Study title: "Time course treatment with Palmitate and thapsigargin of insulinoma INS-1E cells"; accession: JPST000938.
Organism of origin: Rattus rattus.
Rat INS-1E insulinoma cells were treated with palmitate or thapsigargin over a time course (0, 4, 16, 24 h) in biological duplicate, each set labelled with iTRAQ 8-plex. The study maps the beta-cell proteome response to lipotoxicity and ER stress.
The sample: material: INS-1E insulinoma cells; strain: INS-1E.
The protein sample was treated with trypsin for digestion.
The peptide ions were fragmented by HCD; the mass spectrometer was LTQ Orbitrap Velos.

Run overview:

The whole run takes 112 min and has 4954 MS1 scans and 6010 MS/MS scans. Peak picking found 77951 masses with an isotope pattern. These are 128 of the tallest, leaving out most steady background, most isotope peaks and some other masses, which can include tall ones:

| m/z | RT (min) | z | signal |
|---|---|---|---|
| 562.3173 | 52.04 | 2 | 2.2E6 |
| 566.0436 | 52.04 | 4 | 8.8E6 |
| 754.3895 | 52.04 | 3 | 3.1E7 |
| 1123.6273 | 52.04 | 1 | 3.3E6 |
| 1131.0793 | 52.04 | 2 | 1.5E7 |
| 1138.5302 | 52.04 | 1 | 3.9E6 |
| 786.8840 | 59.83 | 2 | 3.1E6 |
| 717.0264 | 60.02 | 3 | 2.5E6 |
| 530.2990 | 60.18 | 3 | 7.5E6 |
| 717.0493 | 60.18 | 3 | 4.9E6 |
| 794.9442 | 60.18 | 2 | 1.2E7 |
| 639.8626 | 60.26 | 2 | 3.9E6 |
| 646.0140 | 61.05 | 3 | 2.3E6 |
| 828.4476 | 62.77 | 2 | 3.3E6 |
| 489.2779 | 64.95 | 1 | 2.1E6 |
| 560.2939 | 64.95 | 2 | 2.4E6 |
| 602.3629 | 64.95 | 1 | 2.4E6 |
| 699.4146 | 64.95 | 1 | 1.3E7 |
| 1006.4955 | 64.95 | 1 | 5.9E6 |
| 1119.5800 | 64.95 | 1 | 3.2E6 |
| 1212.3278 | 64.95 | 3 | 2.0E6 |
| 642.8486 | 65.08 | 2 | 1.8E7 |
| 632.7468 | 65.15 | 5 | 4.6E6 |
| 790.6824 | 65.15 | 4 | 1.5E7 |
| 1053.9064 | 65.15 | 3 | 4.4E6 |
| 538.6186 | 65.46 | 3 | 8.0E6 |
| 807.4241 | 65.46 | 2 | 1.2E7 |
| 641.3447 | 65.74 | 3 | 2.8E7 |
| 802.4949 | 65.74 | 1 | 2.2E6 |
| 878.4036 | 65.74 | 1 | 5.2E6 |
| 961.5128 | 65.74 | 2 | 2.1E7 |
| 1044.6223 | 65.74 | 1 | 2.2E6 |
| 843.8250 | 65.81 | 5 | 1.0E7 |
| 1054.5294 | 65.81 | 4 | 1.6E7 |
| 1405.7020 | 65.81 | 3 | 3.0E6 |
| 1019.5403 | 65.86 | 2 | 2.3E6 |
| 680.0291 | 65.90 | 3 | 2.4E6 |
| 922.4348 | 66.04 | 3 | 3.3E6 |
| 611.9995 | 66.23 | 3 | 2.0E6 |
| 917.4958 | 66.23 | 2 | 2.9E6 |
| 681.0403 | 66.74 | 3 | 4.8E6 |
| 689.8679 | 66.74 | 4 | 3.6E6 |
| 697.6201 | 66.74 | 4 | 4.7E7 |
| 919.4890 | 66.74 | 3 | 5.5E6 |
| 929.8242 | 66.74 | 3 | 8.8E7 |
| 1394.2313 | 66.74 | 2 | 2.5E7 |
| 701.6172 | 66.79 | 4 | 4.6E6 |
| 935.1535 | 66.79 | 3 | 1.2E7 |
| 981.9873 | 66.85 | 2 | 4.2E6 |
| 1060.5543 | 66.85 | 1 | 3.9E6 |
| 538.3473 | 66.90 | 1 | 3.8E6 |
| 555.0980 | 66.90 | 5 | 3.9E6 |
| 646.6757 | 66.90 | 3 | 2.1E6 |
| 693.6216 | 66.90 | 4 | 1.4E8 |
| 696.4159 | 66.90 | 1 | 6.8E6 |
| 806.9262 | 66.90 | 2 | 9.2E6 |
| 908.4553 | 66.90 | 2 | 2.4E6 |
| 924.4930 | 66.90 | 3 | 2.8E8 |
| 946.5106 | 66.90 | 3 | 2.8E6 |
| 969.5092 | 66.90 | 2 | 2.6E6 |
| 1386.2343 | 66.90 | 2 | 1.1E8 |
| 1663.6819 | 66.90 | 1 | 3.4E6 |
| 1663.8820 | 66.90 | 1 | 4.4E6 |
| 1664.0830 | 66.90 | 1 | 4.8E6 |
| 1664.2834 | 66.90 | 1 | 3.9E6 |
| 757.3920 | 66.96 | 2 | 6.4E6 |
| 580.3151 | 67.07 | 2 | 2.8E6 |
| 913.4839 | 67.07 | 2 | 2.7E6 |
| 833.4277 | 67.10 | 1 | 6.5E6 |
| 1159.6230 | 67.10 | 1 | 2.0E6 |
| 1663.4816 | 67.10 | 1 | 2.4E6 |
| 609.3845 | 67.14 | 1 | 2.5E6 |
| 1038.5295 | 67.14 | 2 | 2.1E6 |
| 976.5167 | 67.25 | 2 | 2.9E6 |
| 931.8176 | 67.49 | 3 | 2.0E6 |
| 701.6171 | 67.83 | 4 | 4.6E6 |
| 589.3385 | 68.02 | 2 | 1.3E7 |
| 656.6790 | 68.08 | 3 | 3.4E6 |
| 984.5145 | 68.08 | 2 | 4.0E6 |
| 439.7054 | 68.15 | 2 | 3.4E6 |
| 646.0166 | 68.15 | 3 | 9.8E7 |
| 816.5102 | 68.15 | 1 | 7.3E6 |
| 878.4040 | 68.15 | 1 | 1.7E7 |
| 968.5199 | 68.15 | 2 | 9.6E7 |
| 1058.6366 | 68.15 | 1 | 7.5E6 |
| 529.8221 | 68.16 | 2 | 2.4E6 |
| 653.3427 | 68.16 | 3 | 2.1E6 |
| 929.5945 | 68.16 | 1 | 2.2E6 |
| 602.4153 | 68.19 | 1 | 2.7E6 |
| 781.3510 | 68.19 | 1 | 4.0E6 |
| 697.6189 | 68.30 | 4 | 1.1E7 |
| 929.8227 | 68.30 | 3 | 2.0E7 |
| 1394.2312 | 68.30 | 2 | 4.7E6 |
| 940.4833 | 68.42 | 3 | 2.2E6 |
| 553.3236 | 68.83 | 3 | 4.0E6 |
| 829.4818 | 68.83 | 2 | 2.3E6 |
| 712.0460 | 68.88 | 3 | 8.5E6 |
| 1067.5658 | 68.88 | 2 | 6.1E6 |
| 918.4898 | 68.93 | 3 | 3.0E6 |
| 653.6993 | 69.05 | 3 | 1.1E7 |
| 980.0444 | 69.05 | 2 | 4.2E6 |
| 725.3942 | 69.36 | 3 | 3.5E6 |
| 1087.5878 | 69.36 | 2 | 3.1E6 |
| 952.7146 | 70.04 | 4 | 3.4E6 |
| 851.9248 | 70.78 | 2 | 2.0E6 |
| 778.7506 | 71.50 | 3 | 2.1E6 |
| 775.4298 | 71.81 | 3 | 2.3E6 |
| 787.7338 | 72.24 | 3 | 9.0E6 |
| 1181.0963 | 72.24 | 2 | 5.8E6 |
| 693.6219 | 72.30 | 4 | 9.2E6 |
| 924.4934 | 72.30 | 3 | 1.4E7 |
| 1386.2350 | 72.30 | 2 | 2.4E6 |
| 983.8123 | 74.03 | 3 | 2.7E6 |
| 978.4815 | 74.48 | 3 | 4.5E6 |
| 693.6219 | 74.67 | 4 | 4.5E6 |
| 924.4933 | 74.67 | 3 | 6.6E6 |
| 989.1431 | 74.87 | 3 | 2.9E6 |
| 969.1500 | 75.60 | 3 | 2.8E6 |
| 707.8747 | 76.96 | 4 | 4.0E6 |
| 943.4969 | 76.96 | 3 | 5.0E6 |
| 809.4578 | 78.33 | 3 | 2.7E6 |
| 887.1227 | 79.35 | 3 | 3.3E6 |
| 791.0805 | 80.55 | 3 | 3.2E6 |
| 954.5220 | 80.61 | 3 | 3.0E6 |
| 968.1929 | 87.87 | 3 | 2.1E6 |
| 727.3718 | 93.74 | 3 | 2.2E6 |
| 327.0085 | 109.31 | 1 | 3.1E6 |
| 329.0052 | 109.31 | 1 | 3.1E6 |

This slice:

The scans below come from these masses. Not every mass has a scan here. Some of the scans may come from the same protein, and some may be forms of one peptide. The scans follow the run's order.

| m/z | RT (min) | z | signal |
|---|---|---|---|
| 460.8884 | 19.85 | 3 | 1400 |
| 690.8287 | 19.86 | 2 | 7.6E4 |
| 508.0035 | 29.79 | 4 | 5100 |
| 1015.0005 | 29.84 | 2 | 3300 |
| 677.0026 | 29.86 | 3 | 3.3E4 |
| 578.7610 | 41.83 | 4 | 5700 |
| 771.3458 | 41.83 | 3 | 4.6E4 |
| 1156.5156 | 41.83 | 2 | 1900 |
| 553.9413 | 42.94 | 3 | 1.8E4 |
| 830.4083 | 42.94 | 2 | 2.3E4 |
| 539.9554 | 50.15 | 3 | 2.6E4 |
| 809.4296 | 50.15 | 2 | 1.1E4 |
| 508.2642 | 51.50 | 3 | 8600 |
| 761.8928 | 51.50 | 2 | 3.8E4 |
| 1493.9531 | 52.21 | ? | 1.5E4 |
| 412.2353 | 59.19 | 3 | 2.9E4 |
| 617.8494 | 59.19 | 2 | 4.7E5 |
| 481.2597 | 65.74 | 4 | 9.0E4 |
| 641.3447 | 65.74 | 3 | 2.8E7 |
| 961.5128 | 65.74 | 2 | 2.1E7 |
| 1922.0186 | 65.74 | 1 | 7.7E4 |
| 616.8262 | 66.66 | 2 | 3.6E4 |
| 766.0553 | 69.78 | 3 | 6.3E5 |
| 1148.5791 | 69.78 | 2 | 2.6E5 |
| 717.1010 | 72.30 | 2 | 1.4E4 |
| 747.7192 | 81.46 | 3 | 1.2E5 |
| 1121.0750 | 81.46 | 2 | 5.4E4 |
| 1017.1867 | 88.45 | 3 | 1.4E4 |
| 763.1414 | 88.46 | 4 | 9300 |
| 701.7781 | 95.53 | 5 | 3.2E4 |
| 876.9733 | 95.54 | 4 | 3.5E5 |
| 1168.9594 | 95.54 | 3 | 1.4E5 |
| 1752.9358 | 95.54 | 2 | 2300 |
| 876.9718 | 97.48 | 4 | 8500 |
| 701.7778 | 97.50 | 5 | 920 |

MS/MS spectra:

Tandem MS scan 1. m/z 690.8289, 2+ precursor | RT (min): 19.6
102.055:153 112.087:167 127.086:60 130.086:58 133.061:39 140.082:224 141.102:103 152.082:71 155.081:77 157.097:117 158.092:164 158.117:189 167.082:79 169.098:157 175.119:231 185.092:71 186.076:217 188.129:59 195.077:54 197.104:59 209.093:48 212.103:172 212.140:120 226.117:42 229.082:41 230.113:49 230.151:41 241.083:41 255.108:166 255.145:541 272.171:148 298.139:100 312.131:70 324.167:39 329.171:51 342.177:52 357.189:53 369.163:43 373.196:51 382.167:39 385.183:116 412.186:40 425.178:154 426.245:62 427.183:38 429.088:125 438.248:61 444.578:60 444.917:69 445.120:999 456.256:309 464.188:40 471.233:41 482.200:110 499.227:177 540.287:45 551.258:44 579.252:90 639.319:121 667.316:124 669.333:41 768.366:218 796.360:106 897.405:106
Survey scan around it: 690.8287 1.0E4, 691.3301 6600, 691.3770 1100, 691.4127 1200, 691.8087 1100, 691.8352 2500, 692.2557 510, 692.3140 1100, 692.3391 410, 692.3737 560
Fragment matches:
255.145,y2-17
456.256,y4
175.119,y1
768.366,a8
499.227,b5
212.103,int GGP
112.087,imm. R-17
158.092,y1-17
425.178,b4-17
102.055,imm. E
272.171,y2
667.316,b7
639.319,a7
385.183,b3
482.200,b5-17
796.360,b8
298.139,int PAE
579.252,b6-17
438.248,y4-18
357.189,a3
342.177,y3-17
226.117,int GPA
229.082,b2
471.233,a5
427.183,int PAEE
Best candidate: (ac)-ADRGGPAEEPSPR, near certain, 99%
Protein: Transmembrane protein 245 (Tmem245, D3ZXD8, Rattus norvegicus)

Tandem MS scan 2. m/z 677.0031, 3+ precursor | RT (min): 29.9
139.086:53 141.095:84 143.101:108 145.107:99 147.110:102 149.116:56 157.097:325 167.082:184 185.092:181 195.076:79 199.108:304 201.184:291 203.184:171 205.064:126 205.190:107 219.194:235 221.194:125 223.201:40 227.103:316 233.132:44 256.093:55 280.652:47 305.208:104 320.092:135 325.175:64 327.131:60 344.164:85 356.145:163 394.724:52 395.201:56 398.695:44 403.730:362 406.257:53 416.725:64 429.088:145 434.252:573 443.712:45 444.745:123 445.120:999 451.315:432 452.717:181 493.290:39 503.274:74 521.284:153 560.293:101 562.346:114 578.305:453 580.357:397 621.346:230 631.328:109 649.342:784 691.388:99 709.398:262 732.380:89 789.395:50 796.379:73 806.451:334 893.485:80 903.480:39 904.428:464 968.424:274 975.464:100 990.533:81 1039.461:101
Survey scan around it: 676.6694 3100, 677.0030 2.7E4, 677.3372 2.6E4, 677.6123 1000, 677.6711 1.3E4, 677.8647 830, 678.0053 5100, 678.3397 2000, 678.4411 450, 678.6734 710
Fragment matches:
649.342,b4
434.252,b1
904.428,b7-64
578.305,b3
451.315,y1
580.357,y2
403.730,y4^2
806.451,y4
157.097,int PS-28
227.103,int PE
199.108,int PE-28
968.424,b7
709.398,y3
621.346,a4
167.082,int PS-18
185.092,int PS
356.145,int PEE
521.284,b2
320.092,int M(ox)GD
205.064,int M(ox)G
562.346,y2-18
631.328,b4-18
305.208,intact tag
1039.461,b8
560.293,b3-18
975.464,b8-64
691.388,y3-18
732.380,b5-64
990.533,y6
893.485,y5
503.274,b2-18
796.379,b5
406.257,a1
394.724,y4-18^2
789.395,b6-64
493.290,a2
Best candidate: (itraq8)-ESGAM(ox)GDAPSPEEK(itraq8), near certain, 99%
Protein: Tyrosine--tRNA ligase (Yars1, A0ABK0LT71, Rattus norvegicus)

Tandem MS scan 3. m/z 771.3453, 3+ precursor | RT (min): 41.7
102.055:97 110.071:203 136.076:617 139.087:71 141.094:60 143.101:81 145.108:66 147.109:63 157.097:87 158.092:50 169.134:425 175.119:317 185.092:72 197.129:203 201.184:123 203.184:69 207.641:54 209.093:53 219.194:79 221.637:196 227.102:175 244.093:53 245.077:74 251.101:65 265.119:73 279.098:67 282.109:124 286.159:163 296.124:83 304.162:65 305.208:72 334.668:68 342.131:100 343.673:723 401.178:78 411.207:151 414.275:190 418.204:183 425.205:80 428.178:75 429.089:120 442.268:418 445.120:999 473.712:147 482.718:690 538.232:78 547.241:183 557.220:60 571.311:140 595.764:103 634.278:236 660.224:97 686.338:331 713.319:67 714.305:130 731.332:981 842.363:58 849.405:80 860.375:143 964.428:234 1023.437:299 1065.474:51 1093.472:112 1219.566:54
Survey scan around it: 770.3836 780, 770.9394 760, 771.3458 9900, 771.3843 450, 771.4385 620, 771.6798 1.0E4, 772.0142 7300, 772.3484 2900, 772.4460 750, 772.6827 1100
Fragment matches:
731.332,y6
343.673,b3^2
482.718,b5^2
136.076,imm. Y
169.134,int PV-28
442.268,b1
686.338,b3
175.119,y1
1023.437,y8
634.278,y5
964.428,b5
110.071,imm. H
197.129,int PV
221.637,b1^2
414.275,a1
418.204,y3
547.241,y4
227.102,int EP
286.159,b2^2
473.712,b5-18^2
860.375,y7
571.311,b2
714.305,y6-17
1093.472,b6
595.764,b7^2
342.131,int DEP
102.055,imm. E
157.097,int PS-28
849.405,b4
425.205,b4^2
538.232,b6-18^2
401.178,y3-17
428.178,int PSEN
245.077,int ED
265.119,y4-18^2
185.092,int PS
305.208,intact tag
334.668,b3-18^2
279.098,int DY
713.319,y6-18
251.101,int DY-28
304.162,y2
557.220,int PSENE
842.363,y7-18
1219.566,y10
209.093,int EP-18
244.093,int EN
1065.474,a6
158.092,y1-17
Best candidate: (itraq8)-HEDYDEPVYEPSENER, near certain, 99%
Protein: Aspartate-beta-hydroxylase (Asph, A0ABK0M848, Rattus norvegicus)

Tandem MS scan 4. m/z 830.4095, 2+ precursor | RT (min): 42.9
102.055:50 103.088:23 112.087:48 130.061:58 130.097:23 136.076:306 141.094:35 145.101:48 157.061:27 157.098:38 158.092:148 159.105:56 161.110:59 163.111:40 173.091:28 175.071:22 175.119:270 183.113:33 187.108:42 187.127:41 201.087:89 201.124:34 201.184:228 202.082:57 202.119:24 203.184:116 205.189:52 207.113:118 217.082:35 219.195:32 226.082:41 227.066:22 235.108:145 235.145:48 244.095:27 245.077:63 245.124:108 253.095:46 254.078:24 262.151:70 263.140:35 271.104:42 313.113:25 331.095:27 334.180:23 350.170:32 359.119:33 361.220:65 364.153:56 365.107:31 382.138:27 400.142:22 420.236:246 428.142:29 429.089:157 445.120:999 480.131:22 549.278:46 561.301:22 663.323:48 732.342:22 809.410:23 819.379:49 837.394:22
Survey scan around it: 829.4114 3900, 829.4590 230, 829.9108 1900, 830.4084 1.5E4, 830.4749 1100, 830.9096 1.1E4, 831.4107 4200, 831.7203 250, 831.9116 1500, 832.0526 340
Fragment matches:
136.076,imm. Y
175.119,y1
420.236,b1
158.092,y1-17
245.124,y2-17
262.151,y2
361.220,y3
364.153,int YAE
102.055,imm. E
819.379,b5-18
112.087,imm. R-17
663.323,b3
549.278,b2
350.170,int SVY
334.180,int VYA
732.342,b4-18
561.301,y5
837.394,b5
Best candidate: (itraq8)-DENSSVYAEVSR, near certain, 99%
Protein: Tubulin--tyrosine ligase (Ttl, G3V8C8, Rattus norvegicus)

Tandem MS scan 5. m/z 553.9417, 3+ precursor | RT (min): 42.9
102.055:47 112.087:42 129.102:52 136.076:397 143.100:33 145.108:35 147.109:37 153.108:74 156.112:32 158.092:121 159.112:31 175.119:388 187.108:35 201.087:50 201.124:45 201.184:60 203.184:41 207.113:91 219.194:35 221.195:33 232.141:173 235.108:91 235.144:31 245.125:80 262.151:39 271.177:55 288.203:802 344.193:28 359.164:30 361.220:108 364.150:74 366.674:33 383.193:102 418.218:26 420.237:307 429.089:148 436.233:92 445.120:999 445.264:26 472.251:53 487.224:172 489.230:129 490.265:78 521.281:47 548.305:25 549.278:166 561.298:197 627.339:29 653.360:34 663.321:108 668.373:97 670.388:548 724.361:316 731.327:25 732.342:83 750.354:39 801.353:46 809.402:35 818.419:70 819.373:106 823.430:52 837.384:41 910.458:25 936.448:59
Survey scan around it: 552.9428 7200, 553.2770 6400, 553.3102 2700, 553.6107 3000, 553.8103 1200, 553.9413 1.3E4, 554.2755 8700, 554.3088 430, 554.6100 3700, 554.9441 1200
Same neutral mass as scan 4, at another charge and at about the same time. Recurring here: that scan's b1, b2, b3, b5, y1, y2, y3 and y5.
Fragment matches:
136.076,imm. Y
175.119,y1
724.361,y6
420.237,b1
561.298,y5
549.278,b2
158.092,y1-17
663.321,b3
361.220,y3
819.373,b5-18
732.342,b4-18
245.125,y2-17
490.265,y4
364.150,int YAE
936.448,b6
472.251,y4-18
823.430,y7
521.281,a2
102.055,imm. E
112.087,imm. R-17
837.384,b5
750.354,b4
262.151,y2
809.402,a5
344.193,y3-17
910.458,y8
Best candidate: (itraq8)-DENSSVYAEVSR, near certain, 99%
Protein: Tubulin--tyrosine ligase (Ttl, G3V8C8, Rattus norvegicus)

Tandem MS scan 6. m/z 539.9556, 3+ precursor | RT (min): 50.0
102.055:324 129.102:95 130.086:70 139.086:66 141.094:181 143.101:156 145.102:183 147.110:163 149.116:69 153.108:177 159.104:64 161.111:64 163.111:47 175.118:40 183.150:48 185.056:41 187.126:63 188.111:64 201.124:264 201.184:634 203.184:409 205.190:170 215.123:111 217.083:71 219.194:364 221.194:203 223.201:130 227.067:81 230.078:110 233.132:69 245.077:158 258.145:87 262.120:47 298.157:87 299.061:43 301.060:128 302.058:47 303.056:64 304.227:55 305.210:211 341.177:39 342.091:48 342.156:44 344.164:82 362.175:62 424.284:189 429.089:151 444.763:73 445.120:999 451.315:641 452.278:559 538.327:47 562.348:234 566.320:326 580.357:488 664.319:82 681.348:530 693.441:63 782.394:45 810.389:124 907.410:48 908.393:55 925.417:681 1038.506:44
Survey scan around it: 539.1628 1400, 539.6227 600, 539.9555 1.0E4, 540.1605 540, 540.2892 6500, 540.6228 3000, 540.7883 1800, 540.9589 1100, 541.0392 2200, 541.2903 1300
Fragment matches:
925.417,b5
451.315,y1
452.278,b1
681.348,b3
580.357,y2
566.320,b2
102.055,imm. E
562.348,y2-18
305.210,intact tag
424.284,a1
810.389,b4
664.319,b3-17
693.441,y3
908.393,b5-17
907.410,b5-18
538.327,a2
782.394,a4
1038.506,b6
Best candidate: (itraq8)-FNDEDIEK(itraq8), near certain, 99%
Protein: Ubiquitin carboxyl-terminal hydrolase 48 (Usp48, Q76LT8, Rattus norvegicus)

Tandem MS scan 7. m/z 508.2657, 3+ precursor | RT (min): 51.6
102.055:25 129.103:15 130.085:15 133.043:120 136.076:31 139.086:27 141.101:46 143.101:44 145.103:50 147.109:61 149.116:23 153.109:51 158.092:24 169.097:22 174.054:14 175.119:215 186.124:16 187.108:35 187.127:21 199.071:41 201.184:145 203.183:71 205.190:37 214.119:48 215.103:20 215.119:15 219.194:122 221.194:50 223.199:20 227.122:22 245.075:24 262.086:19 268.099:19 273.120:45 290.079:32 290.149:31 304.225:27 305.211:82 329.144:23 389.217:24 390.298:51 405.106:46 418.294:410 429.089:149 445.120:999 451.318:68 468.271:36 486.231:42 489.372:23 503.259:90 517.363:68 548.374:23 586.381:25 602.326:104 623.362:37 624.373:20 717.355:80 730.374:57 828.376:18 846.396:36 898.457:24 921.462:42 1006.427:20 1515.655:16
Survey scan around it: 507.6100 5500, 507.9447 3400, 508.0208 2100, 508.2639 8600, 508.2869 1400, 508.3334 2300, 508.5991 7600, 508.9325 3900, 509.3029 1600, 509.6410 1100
Fragment matches:
418.294,b1
175.119,y1
133.043,imm. C(cam)
602.326,y5
503.259,y4
305.211,intact tag
717.355,y6
517.363,b2
390.298,a1
405.106,int C(cam)ED
273.120,y2-17
921.462,b5
486.231,y4-17
846.396,y7
290.149,y2
102.055,imm. E
158.092,y1-17
389.217,y3
329.144,int DVN
489.372,a2
1006.427,y8
828.376,y7-18
Best candidate: (itraq8)-LVC(cam)EDVNVDR, near certain, 99%
Protein: Rap1 GTPase-activating protein (Rap1gap, A0A8I5ZN32, Rattus norvegicus)

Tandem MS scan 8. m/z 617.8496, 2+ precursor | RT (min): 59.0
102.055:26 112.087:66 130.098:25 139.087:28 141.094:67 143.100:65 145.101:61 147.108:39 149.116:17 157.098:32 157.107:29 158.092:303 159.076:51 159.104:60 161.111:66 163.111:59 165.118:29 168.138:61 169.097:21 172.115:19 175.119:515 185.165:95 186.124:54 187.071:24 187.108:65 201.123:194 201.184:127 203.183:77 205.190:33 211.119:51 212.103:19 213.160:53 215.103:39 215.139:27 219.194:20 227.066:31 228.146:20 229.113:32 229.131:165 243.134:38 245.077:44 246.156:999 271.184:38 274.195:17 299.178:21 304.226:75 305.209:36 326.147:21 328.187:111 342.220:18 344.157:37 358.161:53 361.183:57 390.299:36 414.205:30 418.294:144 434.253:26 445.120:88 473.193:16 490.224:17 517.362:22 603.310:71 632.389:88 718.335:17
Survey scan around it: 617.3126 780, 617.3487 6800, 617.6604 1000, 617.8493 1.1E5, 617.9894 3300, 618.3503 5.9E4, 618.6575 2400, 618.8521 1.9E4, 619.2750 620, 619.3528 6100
Fragment matches:
246.156,y2
175.119,y1
158.092,y1-17
229.131,y2-17
418.294,b1
328.187,int VDI
632.389,b3
603.310,y5
112.087,imm. R-17
187.108,int VD-28
361.183,y3
358.161,int DIE
159.076,int DA-28
245.077,int ED
215.103,int VD
243.134,int IE
344.157,y3-17
390.299,a1
305.209,intact tag
227.066,int ED-18
157.107,y1-18
215.139,int IE-28
102.055,imm. E
187.071,int DA
517.362,b2
228.146,y2-18
718.335,y6
490.224,y4
473.193,y4-17
Best candidate: (itraq8)-LVDIEDAR, near certain, 99%
Protein: Sodium/hydrogen exchanger 8 (Slc9a8, Q4L208, Rattus norvegicus)

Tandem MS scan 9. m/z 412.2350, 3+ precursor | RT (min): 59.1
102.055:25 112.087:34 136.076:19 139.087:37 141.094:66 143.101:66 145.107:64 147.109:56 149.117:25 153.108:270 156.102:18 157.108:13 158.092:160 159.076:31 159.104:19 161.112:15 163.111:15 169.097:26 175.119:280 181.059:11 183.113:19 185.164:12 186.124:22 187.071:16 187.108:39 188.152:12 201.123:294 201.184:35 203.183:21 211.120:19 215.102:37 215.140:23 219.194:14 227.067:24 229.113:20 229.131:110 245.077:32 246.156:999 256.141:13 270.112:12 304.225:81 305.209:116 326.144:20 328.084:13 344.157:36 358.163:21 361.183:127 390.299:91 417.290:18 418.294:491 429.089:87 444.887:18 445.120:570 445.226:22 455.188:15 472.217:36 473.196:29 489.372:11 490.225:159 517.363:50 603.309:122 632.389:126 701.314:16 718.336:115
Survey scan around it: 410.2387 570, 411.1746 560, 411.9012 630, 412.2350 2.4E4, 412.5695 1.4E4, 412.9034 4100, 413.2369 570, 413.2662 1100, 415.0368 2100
Same neutral mass as scan 8, in a different charge state and at about the same time. Shared peaks include that scan's b2, b3, y1, y2, y3, y4, y5 and y6.
Fragment matches:
246.156,y2
418.294,b1
175.119,y1
158.092,y1-17
490.225,y4
361.183,y3
632.389,b3
603.309,y5
305.209,intact tag
718.336,y6
229.131,y2-17
390.299,a1
517.363,b2
187.108,int VD-28
215.102,int VD
344.157,y3-17
472.217,y4-18
112.087,imm. R-17
245.077,int ED
159.076,int DA-28
473.196,y4-17
102.055,imm. E
227.067,int ED-18
358.163,int DIE
701.314,y6-17
187.071,int DA
157.108,y1-18
489.372,a2
Best candidate: (itraq8)-LVDIEDAR, near certain, 99%
Protein: Sodium/hydrogen exchanger 8 (Slc9a8, Q4L208, Rattus norvegicus)

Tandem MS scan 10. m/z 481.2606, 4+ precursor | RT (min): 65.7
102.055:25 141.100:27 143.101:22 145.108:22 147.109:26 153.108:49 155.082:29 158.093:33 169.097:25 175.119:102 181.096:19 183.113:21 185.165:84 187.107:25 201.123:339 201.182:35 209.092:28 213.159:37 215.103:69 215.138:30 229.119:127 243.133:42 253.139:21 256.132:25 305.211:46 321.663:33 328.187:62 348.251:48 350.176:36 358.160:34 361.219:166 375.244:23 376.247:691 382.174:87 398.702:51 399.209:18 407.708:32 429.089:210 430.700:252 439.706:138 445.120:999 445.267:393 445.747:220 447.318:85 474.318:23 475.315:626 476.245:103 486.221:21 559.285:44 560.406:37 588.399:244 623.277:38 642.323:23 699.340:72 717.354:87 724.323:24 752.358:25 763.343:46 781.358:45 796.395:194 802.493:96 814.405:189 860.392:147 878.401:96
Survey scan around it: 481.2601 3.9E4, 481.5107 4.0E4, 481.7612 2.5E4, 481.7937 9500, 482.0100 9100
Fragment matches:
376.247,b1
475.315,b2
201.123,int DL-28
430.700,y8-18^2
588.399,b3
814.405,y8-64
361.219,y3
860.392,y8-18
439.706,y8^2
229.119,int DL
476.245,y4
175.119,y1
878.401,y8
802.493,b5
382.174,y7-18^2
717.354,y7-64
447.318,a2
185.165,int VL-28
215.103,int VD
328.187,int LVD
348.251,a1
763.343,y7-18
305.211,intact tag
781.358,y7
559.285,y5-64
243.133,int LE
623.277,y5
213.159,int VL
560.406,a3
358.160,int DLE
158.093,y1-17
407.708,y8-64^2
215.138,int LE-28
155.082,int PG
169.097,int SV-18
256.132,int PGT
102.055,imm. E
187.107,int SV
724.323,y6
Best candidate: (itraq8)-AVLVDLEPGTM(ox)DSVR, near certain, 99%
Protein: Tubulin beta-4B chain (Tubb4b, Q6P9T8, Rattus norvegicus)

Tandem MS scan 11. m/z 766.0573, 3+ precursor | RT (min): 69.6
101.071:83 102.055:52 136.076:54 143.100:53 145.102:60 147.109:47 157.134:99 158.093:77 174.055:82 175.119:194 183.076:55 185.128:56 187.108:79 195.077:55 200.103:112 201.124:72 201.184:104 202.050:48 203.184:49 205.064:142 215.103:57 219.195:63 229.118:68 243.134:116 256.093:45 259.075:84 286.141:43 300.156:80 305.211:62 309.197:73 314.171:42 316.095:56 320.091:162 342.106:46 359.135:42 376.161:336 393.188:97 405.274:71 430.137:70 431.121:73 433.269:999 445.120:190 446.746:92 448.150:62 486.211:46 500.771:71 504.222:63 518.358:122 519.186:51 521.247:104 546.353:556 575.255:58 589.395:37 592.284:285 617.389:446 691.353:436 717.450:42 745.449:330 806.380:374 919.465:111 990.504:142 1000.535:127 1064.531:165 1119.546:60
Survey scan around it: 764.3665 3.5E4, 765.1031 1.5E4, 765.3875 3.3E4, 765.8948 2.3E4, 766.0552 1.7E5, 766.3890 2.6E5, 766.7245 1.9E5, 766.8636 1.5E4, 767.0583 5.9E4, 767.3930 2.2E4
Fragment matches:
433.269,b1
546.353,b2
617.389,b3
691.353,y5
806.380,y6
376.161,y2-17
745.449,b4
592.284,y4
175.119,y1
1064.531,b7
320.091,int M(ox)GD
205.064,int M(ox)G
990.504,y8
1000.535,b7-64
518.358,a2
243.134,int LE
200.103,int AQ
919.465,y7
521.247,y3
157.134,int LA-28
393.188,y2
101.071,imm. Q
300.156,int AID
187.108,int DV-28
158.093,y1-17
201.124,int DL-28
405.274,a1
229.118,int DL
504.222,y3-17
448.150,int QM(ox)GD
305.211,intact tag
1119.546,y9
575.255,y4-17
215.103,int DV
185.128,int LA
102.055,imm. E
286.141,int GDL
314.171,int LEA
717.450,a4
589.395,a3
Best candidate: (itraq8)-QLAQM(ox)GDLEAIDVAQW(diox)R, very likely, 90%
Protein: ADP-ribosylhydrolase ARH1 (Adprh, Q02589, Rattus norvegicus)

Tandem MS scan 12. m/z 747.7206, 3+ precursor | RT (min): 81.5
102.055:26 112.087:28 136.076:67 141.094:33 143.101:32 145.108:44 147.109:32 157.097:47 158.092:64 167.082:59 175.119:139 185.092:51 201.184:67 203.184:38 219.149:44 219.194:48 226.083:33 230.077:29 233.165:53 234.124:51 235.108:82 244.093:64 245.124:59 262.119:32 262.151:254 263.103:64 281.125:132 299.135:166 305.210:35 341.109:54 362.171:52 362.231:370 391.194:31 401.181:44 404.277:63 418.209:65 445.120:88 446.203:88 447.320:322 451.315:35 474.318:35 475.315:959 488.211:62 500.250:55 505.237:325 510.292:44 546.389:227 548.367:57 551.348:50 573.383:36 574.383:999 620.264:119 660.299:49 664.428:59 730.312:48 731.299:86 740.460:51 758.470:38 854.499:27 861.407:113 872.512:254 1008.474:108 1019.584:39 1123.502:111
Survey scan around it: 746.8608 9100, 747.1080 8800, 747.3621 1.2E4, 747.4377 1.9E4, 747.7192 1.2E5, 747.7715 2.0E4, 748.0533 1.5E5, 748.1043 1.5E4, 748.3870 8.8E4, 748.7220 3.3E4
Fragment matches:
574.383,b3
475.315,b2
362.231,b1
505.237,y4
447.320,a2
262.151,y2
872.512,b6
546.389,a3
299.135,int PSN
175.119,y1
281.125,int PSN-18
620.264,y5
861.407,y7
1123.502,y9
1008.474,y8
446.203,int PSNF
731.299,y6-17
235.108,int DF-28
244.093,int QD
263.103,int DF
158.092,y1-17
488.211,y4-17
167.082,int PS-18
245.124,y2-17
362.171,int FVD
185.092,int PS
234.124,int NF-28
740.460,b5-18
660.299,int PSNFVD
730.312,y6-18
157.097,int PS-28
1019.584,b7
758.470,b5
305.210,intact tag
262.119,int NF
391.194,y3
230.077,int DN
112.087,imm. R-17
854.499,b6-18
102.055,imm. E
Best candidate: (itraq8)-GLVPSNFVDFIQDNESR, near certain, 99%
Protein: RIMS binding protein 2 (Rimbp2, D4A2L1, Rattus norvegicus)

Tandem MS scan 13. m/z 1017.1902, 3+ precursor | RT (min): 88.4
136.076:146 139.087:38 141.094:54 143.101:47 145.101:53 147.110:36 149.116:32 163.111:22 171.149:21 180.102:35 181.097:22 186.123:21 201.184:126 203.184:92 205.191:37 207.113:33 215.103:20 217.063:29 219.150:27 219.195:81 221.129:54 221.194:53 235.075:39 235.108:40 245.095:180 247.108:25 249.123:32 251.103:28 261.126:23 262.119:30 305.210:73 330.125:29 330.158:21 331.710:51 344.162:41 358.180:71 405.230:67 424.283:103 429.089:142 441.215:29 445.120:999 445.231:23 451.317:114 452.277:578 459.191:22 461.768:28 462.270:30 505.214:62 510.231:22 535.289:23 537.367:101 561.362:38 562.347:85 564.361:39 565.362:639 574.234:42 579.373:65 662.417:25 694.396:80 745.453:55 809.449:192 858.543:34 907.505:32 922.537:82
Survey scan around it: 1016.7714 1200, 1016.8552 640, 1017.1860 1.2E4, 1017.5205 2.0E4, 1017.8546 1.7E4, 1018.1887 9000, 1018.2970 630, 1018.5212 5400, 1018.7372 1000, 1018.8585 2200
Fragment matches:
565.362,b2
452.277,b1
809.449,b4
245.095,int PM(ox)
136.076,imm. Y
451.317,y1
424.283,a1
537.367,a2
562.347,y2-17
922.537,b5
694.396,y3
305.210,intact tag
358.180,int LPM(ox)
579.373,y2
505.214,int PM(ox)LM(ox)
745.453,b4-64
221.129,int TF-28
235.108,int SF
235.075,int M(ox)S
561.362,y2-18
858.543,b5-64
207.113,int SF-28
907.505,y5
249.123,int TF
262.119,int FN
330.125,int VDD
217.063,int M(ox)S-18
662.417,b3
261.126,int M(ox)L
215.103,int VD
Best candidate: (itraq8)-FLPM(ox)LM(ox)SFVVDDYTFNVDQK(itraq8), very likely, 90%
Protein: Negative elongation factor complex member B (Nelfb, D4ACV0, Rattus norvegicus)

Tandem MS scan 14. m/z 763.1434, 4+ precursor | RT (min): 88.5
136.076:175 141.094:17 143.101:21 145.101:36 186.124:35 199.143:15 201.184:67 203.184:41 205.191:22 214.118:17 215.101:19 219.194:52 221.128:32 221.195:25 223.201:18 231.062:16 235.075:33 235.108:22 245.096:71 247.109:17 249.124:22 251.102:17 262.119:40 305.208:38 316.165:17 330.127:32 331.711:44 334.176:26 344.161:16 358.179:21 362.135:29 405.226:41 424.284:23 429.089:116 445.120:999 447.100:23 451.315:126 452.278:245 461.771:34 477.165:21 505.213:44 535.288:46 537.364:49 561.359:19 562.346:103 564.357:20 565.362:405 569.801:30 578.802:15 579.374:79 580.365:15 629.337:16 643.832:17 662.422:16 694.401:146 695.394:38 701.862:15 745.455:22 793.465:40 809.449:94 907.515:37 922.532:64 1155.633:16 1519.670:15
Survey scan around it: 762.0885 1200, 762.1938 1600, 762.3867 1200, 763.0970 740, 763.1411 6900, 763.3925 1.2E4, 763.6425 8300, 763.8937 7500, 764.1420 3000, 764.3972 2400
Same neutral mass as scan 13, at another charge and at about the same time. Shared peaks include scan 13's b1, b2, b4, b5, y1, y2, y3 and y5.
Fragment matches:
565.362,b2
452.278,b1
136.076,imm. Y
694.401,y3
451.315,y1
562.346,y2-17
809.449,b4
579.374,y2
245.096,int PM(ox)
922.532,b5
537.364,a2
505.213,int PM(ox)LM(ox)
262.119,int FN
793.465,y4
695.394,y3 13C
305.208,intact tag
907.515,y5
186.124,int NV-28
235.075,int M(ox)S
330.127,int VDD
221.128,int TF-28
569.801,y7-17^2
334.176,int SFV
424.284,a1
745.455,b4-64
249.124,int TF
235.108,int SF
358.179,int LPM(ox)
561.359,y2-18
215.101,int VD
316.165,int SFV-18
214.118,int NV
231.062,int DD
1155.633,y7
199.143,int VV
Best candidate: (itraq8)-FLPM(ox)LM(ox)SFVVDDYTFNVDQK(itraq8), near certain, 99%
Protein: Negative elongation factor complex member B (Nelfb, D4ACV0, Rattus norvegicus)

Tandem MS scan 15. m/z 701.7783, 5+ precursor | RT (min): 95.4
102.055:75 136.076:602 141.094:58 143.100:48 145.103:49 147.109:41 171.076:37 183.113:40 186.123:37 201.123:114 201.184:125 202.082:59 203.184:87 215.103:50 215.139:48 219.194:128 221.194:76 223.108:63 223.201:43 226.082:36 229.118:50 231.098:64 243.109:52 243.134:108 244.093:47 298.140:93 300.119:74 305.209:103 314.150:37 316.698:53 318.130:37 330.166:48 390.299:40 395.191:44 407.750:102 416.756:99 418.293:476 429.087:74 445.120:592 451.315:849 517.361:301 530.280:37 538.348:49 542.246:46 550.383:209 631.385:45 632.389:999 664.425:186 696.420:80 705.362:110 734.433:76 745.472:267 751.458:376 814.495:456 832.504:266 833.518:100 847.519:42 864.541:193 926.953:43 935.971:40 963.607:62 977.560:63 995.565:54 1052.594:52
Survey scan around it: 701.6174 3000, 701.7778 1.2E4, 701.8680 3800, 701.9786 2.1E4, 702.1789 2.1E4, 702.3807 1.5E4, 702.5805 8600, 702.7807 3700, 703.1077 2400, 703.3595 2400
Fragment matches:
632.389,b3
451.315,y1
136.076,imm. Y
418.293,b1
814.495,b5-18
751.458,y4
517.361,b2
745.472,b4
832.504,b5
550.383,y2
864.541,y5
664.425,y3
201.123,int IS
243.134,int IE
305.209,intact tag
833.518,b5 13C
734.433,y4-17
102.055,imm. E
300.119,int STE-18
231.098,int TE
977.560,b6-18
963.607,y6
202.082,int SN
995.565,b6
1052.594,b7
243.109,int NQ
229.118,int DI
215.103,int VD
215.139,int IE-28
330.166,int ELS
244.093,int EN
847.519,y5-17
390.299,a1
183.113,int IS-18
318.130,int STE
226.082,int EN-18
Best candidate: (itraq8)-LVDISYGGENGFNQAIELSTEVLSNVK(itraq8), near certain, 99%
Protein: Eukaryotic peptide chain release factor subunit 1 (Etf1, Q5U2Q7, Rattus norvegicus)

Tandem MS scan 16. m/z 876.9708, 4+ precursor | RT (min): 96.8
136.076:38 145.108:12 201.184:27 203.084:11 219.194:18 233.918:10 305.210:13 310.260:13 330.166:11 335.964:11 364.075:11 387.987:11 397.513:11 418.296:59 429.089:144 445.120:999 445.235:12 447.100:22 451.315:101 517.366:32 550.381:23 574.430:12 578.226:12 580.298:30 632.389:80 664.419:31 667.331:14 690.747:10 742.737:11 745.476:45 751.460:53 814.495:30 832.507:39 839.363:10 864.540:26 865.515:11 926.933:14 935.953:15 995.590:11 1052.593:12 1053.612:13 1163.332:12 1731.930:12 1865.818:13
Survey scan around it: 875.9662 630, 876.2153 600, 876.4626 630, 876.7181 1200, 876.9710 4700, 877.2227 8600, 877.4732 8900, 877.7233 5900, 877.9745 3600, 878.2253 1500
The same neutral mass as scan 15, in a different charge state. Shared peaks include scan 15's b4, b5, b7, y1, y2, y3, y4 and y5.
Fragment matches:
451.315,y1
632.389,b3
418.296,b1
751.460,y4
745.476,b4
832.507,b5
136.076,imm. Y
517.366,b2
664.419,y3
814.495,b5-18
864.540,y5
550.381,y2
1053.612,b7 13C
305.210,intact tag
1052.593,b7
330.166,int ELS
995.590,b6
Best candidate: (itraq8)-LVDISYGGENGFNQAIELSTEVLSNVK(itraq8), very likely, 90%
Protein: Eukaryotic peptide chain release factor subunit 1 (Etf1, Q5U2Q7, Rattus norvegicus)

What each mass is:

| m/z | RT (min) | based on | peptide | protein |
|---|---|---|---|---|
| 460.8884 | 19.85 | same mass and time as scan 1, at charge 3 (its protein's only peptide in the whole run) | (ac)-ADRGGPAEEPSPR | Tmem245 (rests on one peptide) |
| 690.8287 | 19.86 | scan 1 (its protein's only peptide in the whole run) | (ac)-ADRGGPAEEPSPR | Tmem245 (rests on one peptide) |
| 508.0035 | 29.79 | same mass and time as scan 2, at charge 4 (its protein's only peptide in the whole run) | (itraq8)-ESGAM(ox)GDAPSPEEK(itraq8) | Yars1 (rests on one peptide) |
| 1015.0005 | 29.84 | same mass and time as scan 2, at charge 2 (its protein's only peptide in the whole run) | (itraq8)-ESGAM(ox)GDAPSPEEK(itraq8) | Yars1 (rests on one peptide) |
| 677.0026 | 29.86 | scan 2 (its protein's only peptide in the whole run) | (itraq8)-ESGAM(ox)GDAPSPEEK(itraq8) | Yars1 (rests on one peptide) |
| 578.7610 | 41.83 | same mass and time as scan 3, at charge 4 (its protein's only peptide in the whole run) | (itraq8)-HEDYDEPVYEPSENER | Asph (rests on one peptide) |
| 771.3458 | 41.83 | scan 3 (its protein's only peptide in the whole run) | (itraq8)-HEDYDEPVYEPSENER | Asph (rests on one peptide) |
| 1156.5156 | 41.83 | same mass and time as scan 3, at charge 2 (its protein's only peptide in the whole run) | (itraq8)-HEDYDEPVYEPSENER | Asph (rests on one peptide) |
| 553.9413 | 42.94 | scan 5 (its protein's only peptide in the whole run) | (itraq8)-DENSSVYAEVSR | Ttl (rests on one peptide) |
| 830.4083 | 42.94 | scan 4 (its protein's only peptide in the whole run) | (itraq8)-DENSSVYAEVSR | Ttl (rests on one peptide) |
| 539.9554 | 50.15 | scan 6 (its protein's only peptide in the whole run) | (itraq8)-FNDEDIEK(itraq8) | Usp48 (rests on one peptide) |
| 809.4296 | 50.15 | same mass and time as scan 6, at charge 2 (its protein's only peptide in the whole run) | (itraq8)-FNDEDIEK(itraq8) | Usp48 (rests on one peptide) |
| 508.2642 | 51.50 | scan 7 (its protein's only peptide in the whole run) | (itraq8)-LVC(cam)EDVNVDR | Rap1gap (rests on one peptide) |
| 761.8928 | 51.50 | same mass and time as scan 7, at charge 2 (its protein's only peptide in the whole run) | (itraq8)-LVC(cam)EDVNVDR | Rap1gap (rests on one peptide) |
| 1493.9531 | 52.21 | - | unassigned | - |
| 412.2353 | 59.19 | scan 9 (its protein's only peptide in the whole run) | (itraq8)-LVDIEDAR | Slc9a8 (rests on one peptide) |
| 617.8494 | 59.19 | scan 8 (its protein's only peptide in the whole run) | (itraq8)-LVDIEDAR | Slc9a8 (rests on one peptide) |
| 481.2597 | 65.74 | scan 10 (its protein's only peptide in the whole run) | (itraq8)-AVLVDLEPGTM(ox)DSVR | Tubb4b (rests on one peptide) |
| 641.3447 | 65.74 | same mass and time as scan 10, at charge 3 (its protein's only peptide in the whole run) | (itraq8)-AVLVDLEPGTM(ox)DSVR | Tubb4b (rests on one peptide) |
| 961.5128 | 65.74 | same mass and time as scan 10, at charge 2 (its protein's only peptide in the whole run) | (itraq8)-AVLVDLEPGTM(ox)DSVR | Tubb4b (rests on one peptide) |
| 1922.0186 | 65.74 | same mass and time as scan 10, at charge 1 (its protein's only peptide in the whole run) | (itraq8)-AVLVDLEPGTM(ox)DSVR | Tubb4b (rests on one peptide) |
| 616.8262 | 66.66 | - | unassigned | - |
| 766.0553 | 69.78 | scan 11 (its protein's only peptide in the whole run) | (itraq8)-QLAQM(ox)GDLEAIDVAQW(diox)R | Adprh (rests on one peptide) |
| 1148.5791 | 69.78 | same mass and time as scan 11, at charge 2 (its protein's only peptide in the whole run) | (itraq8)-QLAQM(ox)GDLEAIDVAQW(diox)R | Adprh (rests on one peptide) |
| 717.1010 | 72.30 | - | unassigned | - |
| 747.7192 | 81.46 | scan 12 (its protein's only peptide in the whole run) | (itraq8)-GLVPSNFVDFIQDNESR | Rimbp2 (rests on one peptide) |
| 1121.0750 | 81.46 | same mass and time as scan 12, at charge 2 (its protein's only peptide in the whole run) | (itraq8)-GLVPSNFVDFIQDNESR | Rimbp2 (rests on one peptide) |
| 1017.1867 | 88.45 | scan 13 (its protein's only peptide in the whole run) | (itraq8)-FLPM(ox)LM(ox)SFVVDDYTFNVDQK(itraq8) | Nelfb (rests on one peptide) |
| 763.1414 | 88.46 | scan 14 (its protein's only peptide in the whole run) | (itraq8)-FLPM(ox)LM(ox)SFVVDDYTFNVDQK(itraq8) | Nelfb (rests on one peptide) |
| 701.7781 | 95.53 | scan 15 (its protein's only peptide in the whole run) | (itraq8)-LVDISYGGENGFNQAIELSTEVLSNVK(itraq8) | Etf1 (rests on one peptide) |
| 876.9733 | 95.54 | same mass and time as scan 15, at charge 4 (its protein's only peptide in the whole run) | (itraq8)-LVDISYGGENGFNQAIELSTEVLSNVK(itraq8) | Etf1 (rests on one peptide) |
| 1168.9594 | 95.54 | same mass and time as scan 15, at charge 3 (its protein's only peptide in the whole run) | (itraq8)-LVDISYGGENGFNQAIELSTEVLSNVK(itraq8) | Etf1 (rests on one peptide) |
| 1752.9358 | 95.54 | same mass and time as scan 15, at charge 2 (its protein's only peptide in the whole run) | (itraq8)-LVDISYGGENGFNQAIELSTEVLSNVK(itraq8) | Etf1 (rests on one peptide) |
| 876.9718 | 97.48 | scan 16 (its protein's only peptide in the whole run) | (itraq8)-LVDISYGGENGFNQAIELSTEVLSNVK(itraq8) | Etf1 (rests on one peptide) |
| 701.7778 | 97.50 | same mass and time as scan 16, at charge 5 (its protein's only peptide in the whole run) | (itraq8)-LVDISYGGENGFNQAIELSTEVLSNVK(itraq8) | Etf1 (rests on one peptide) |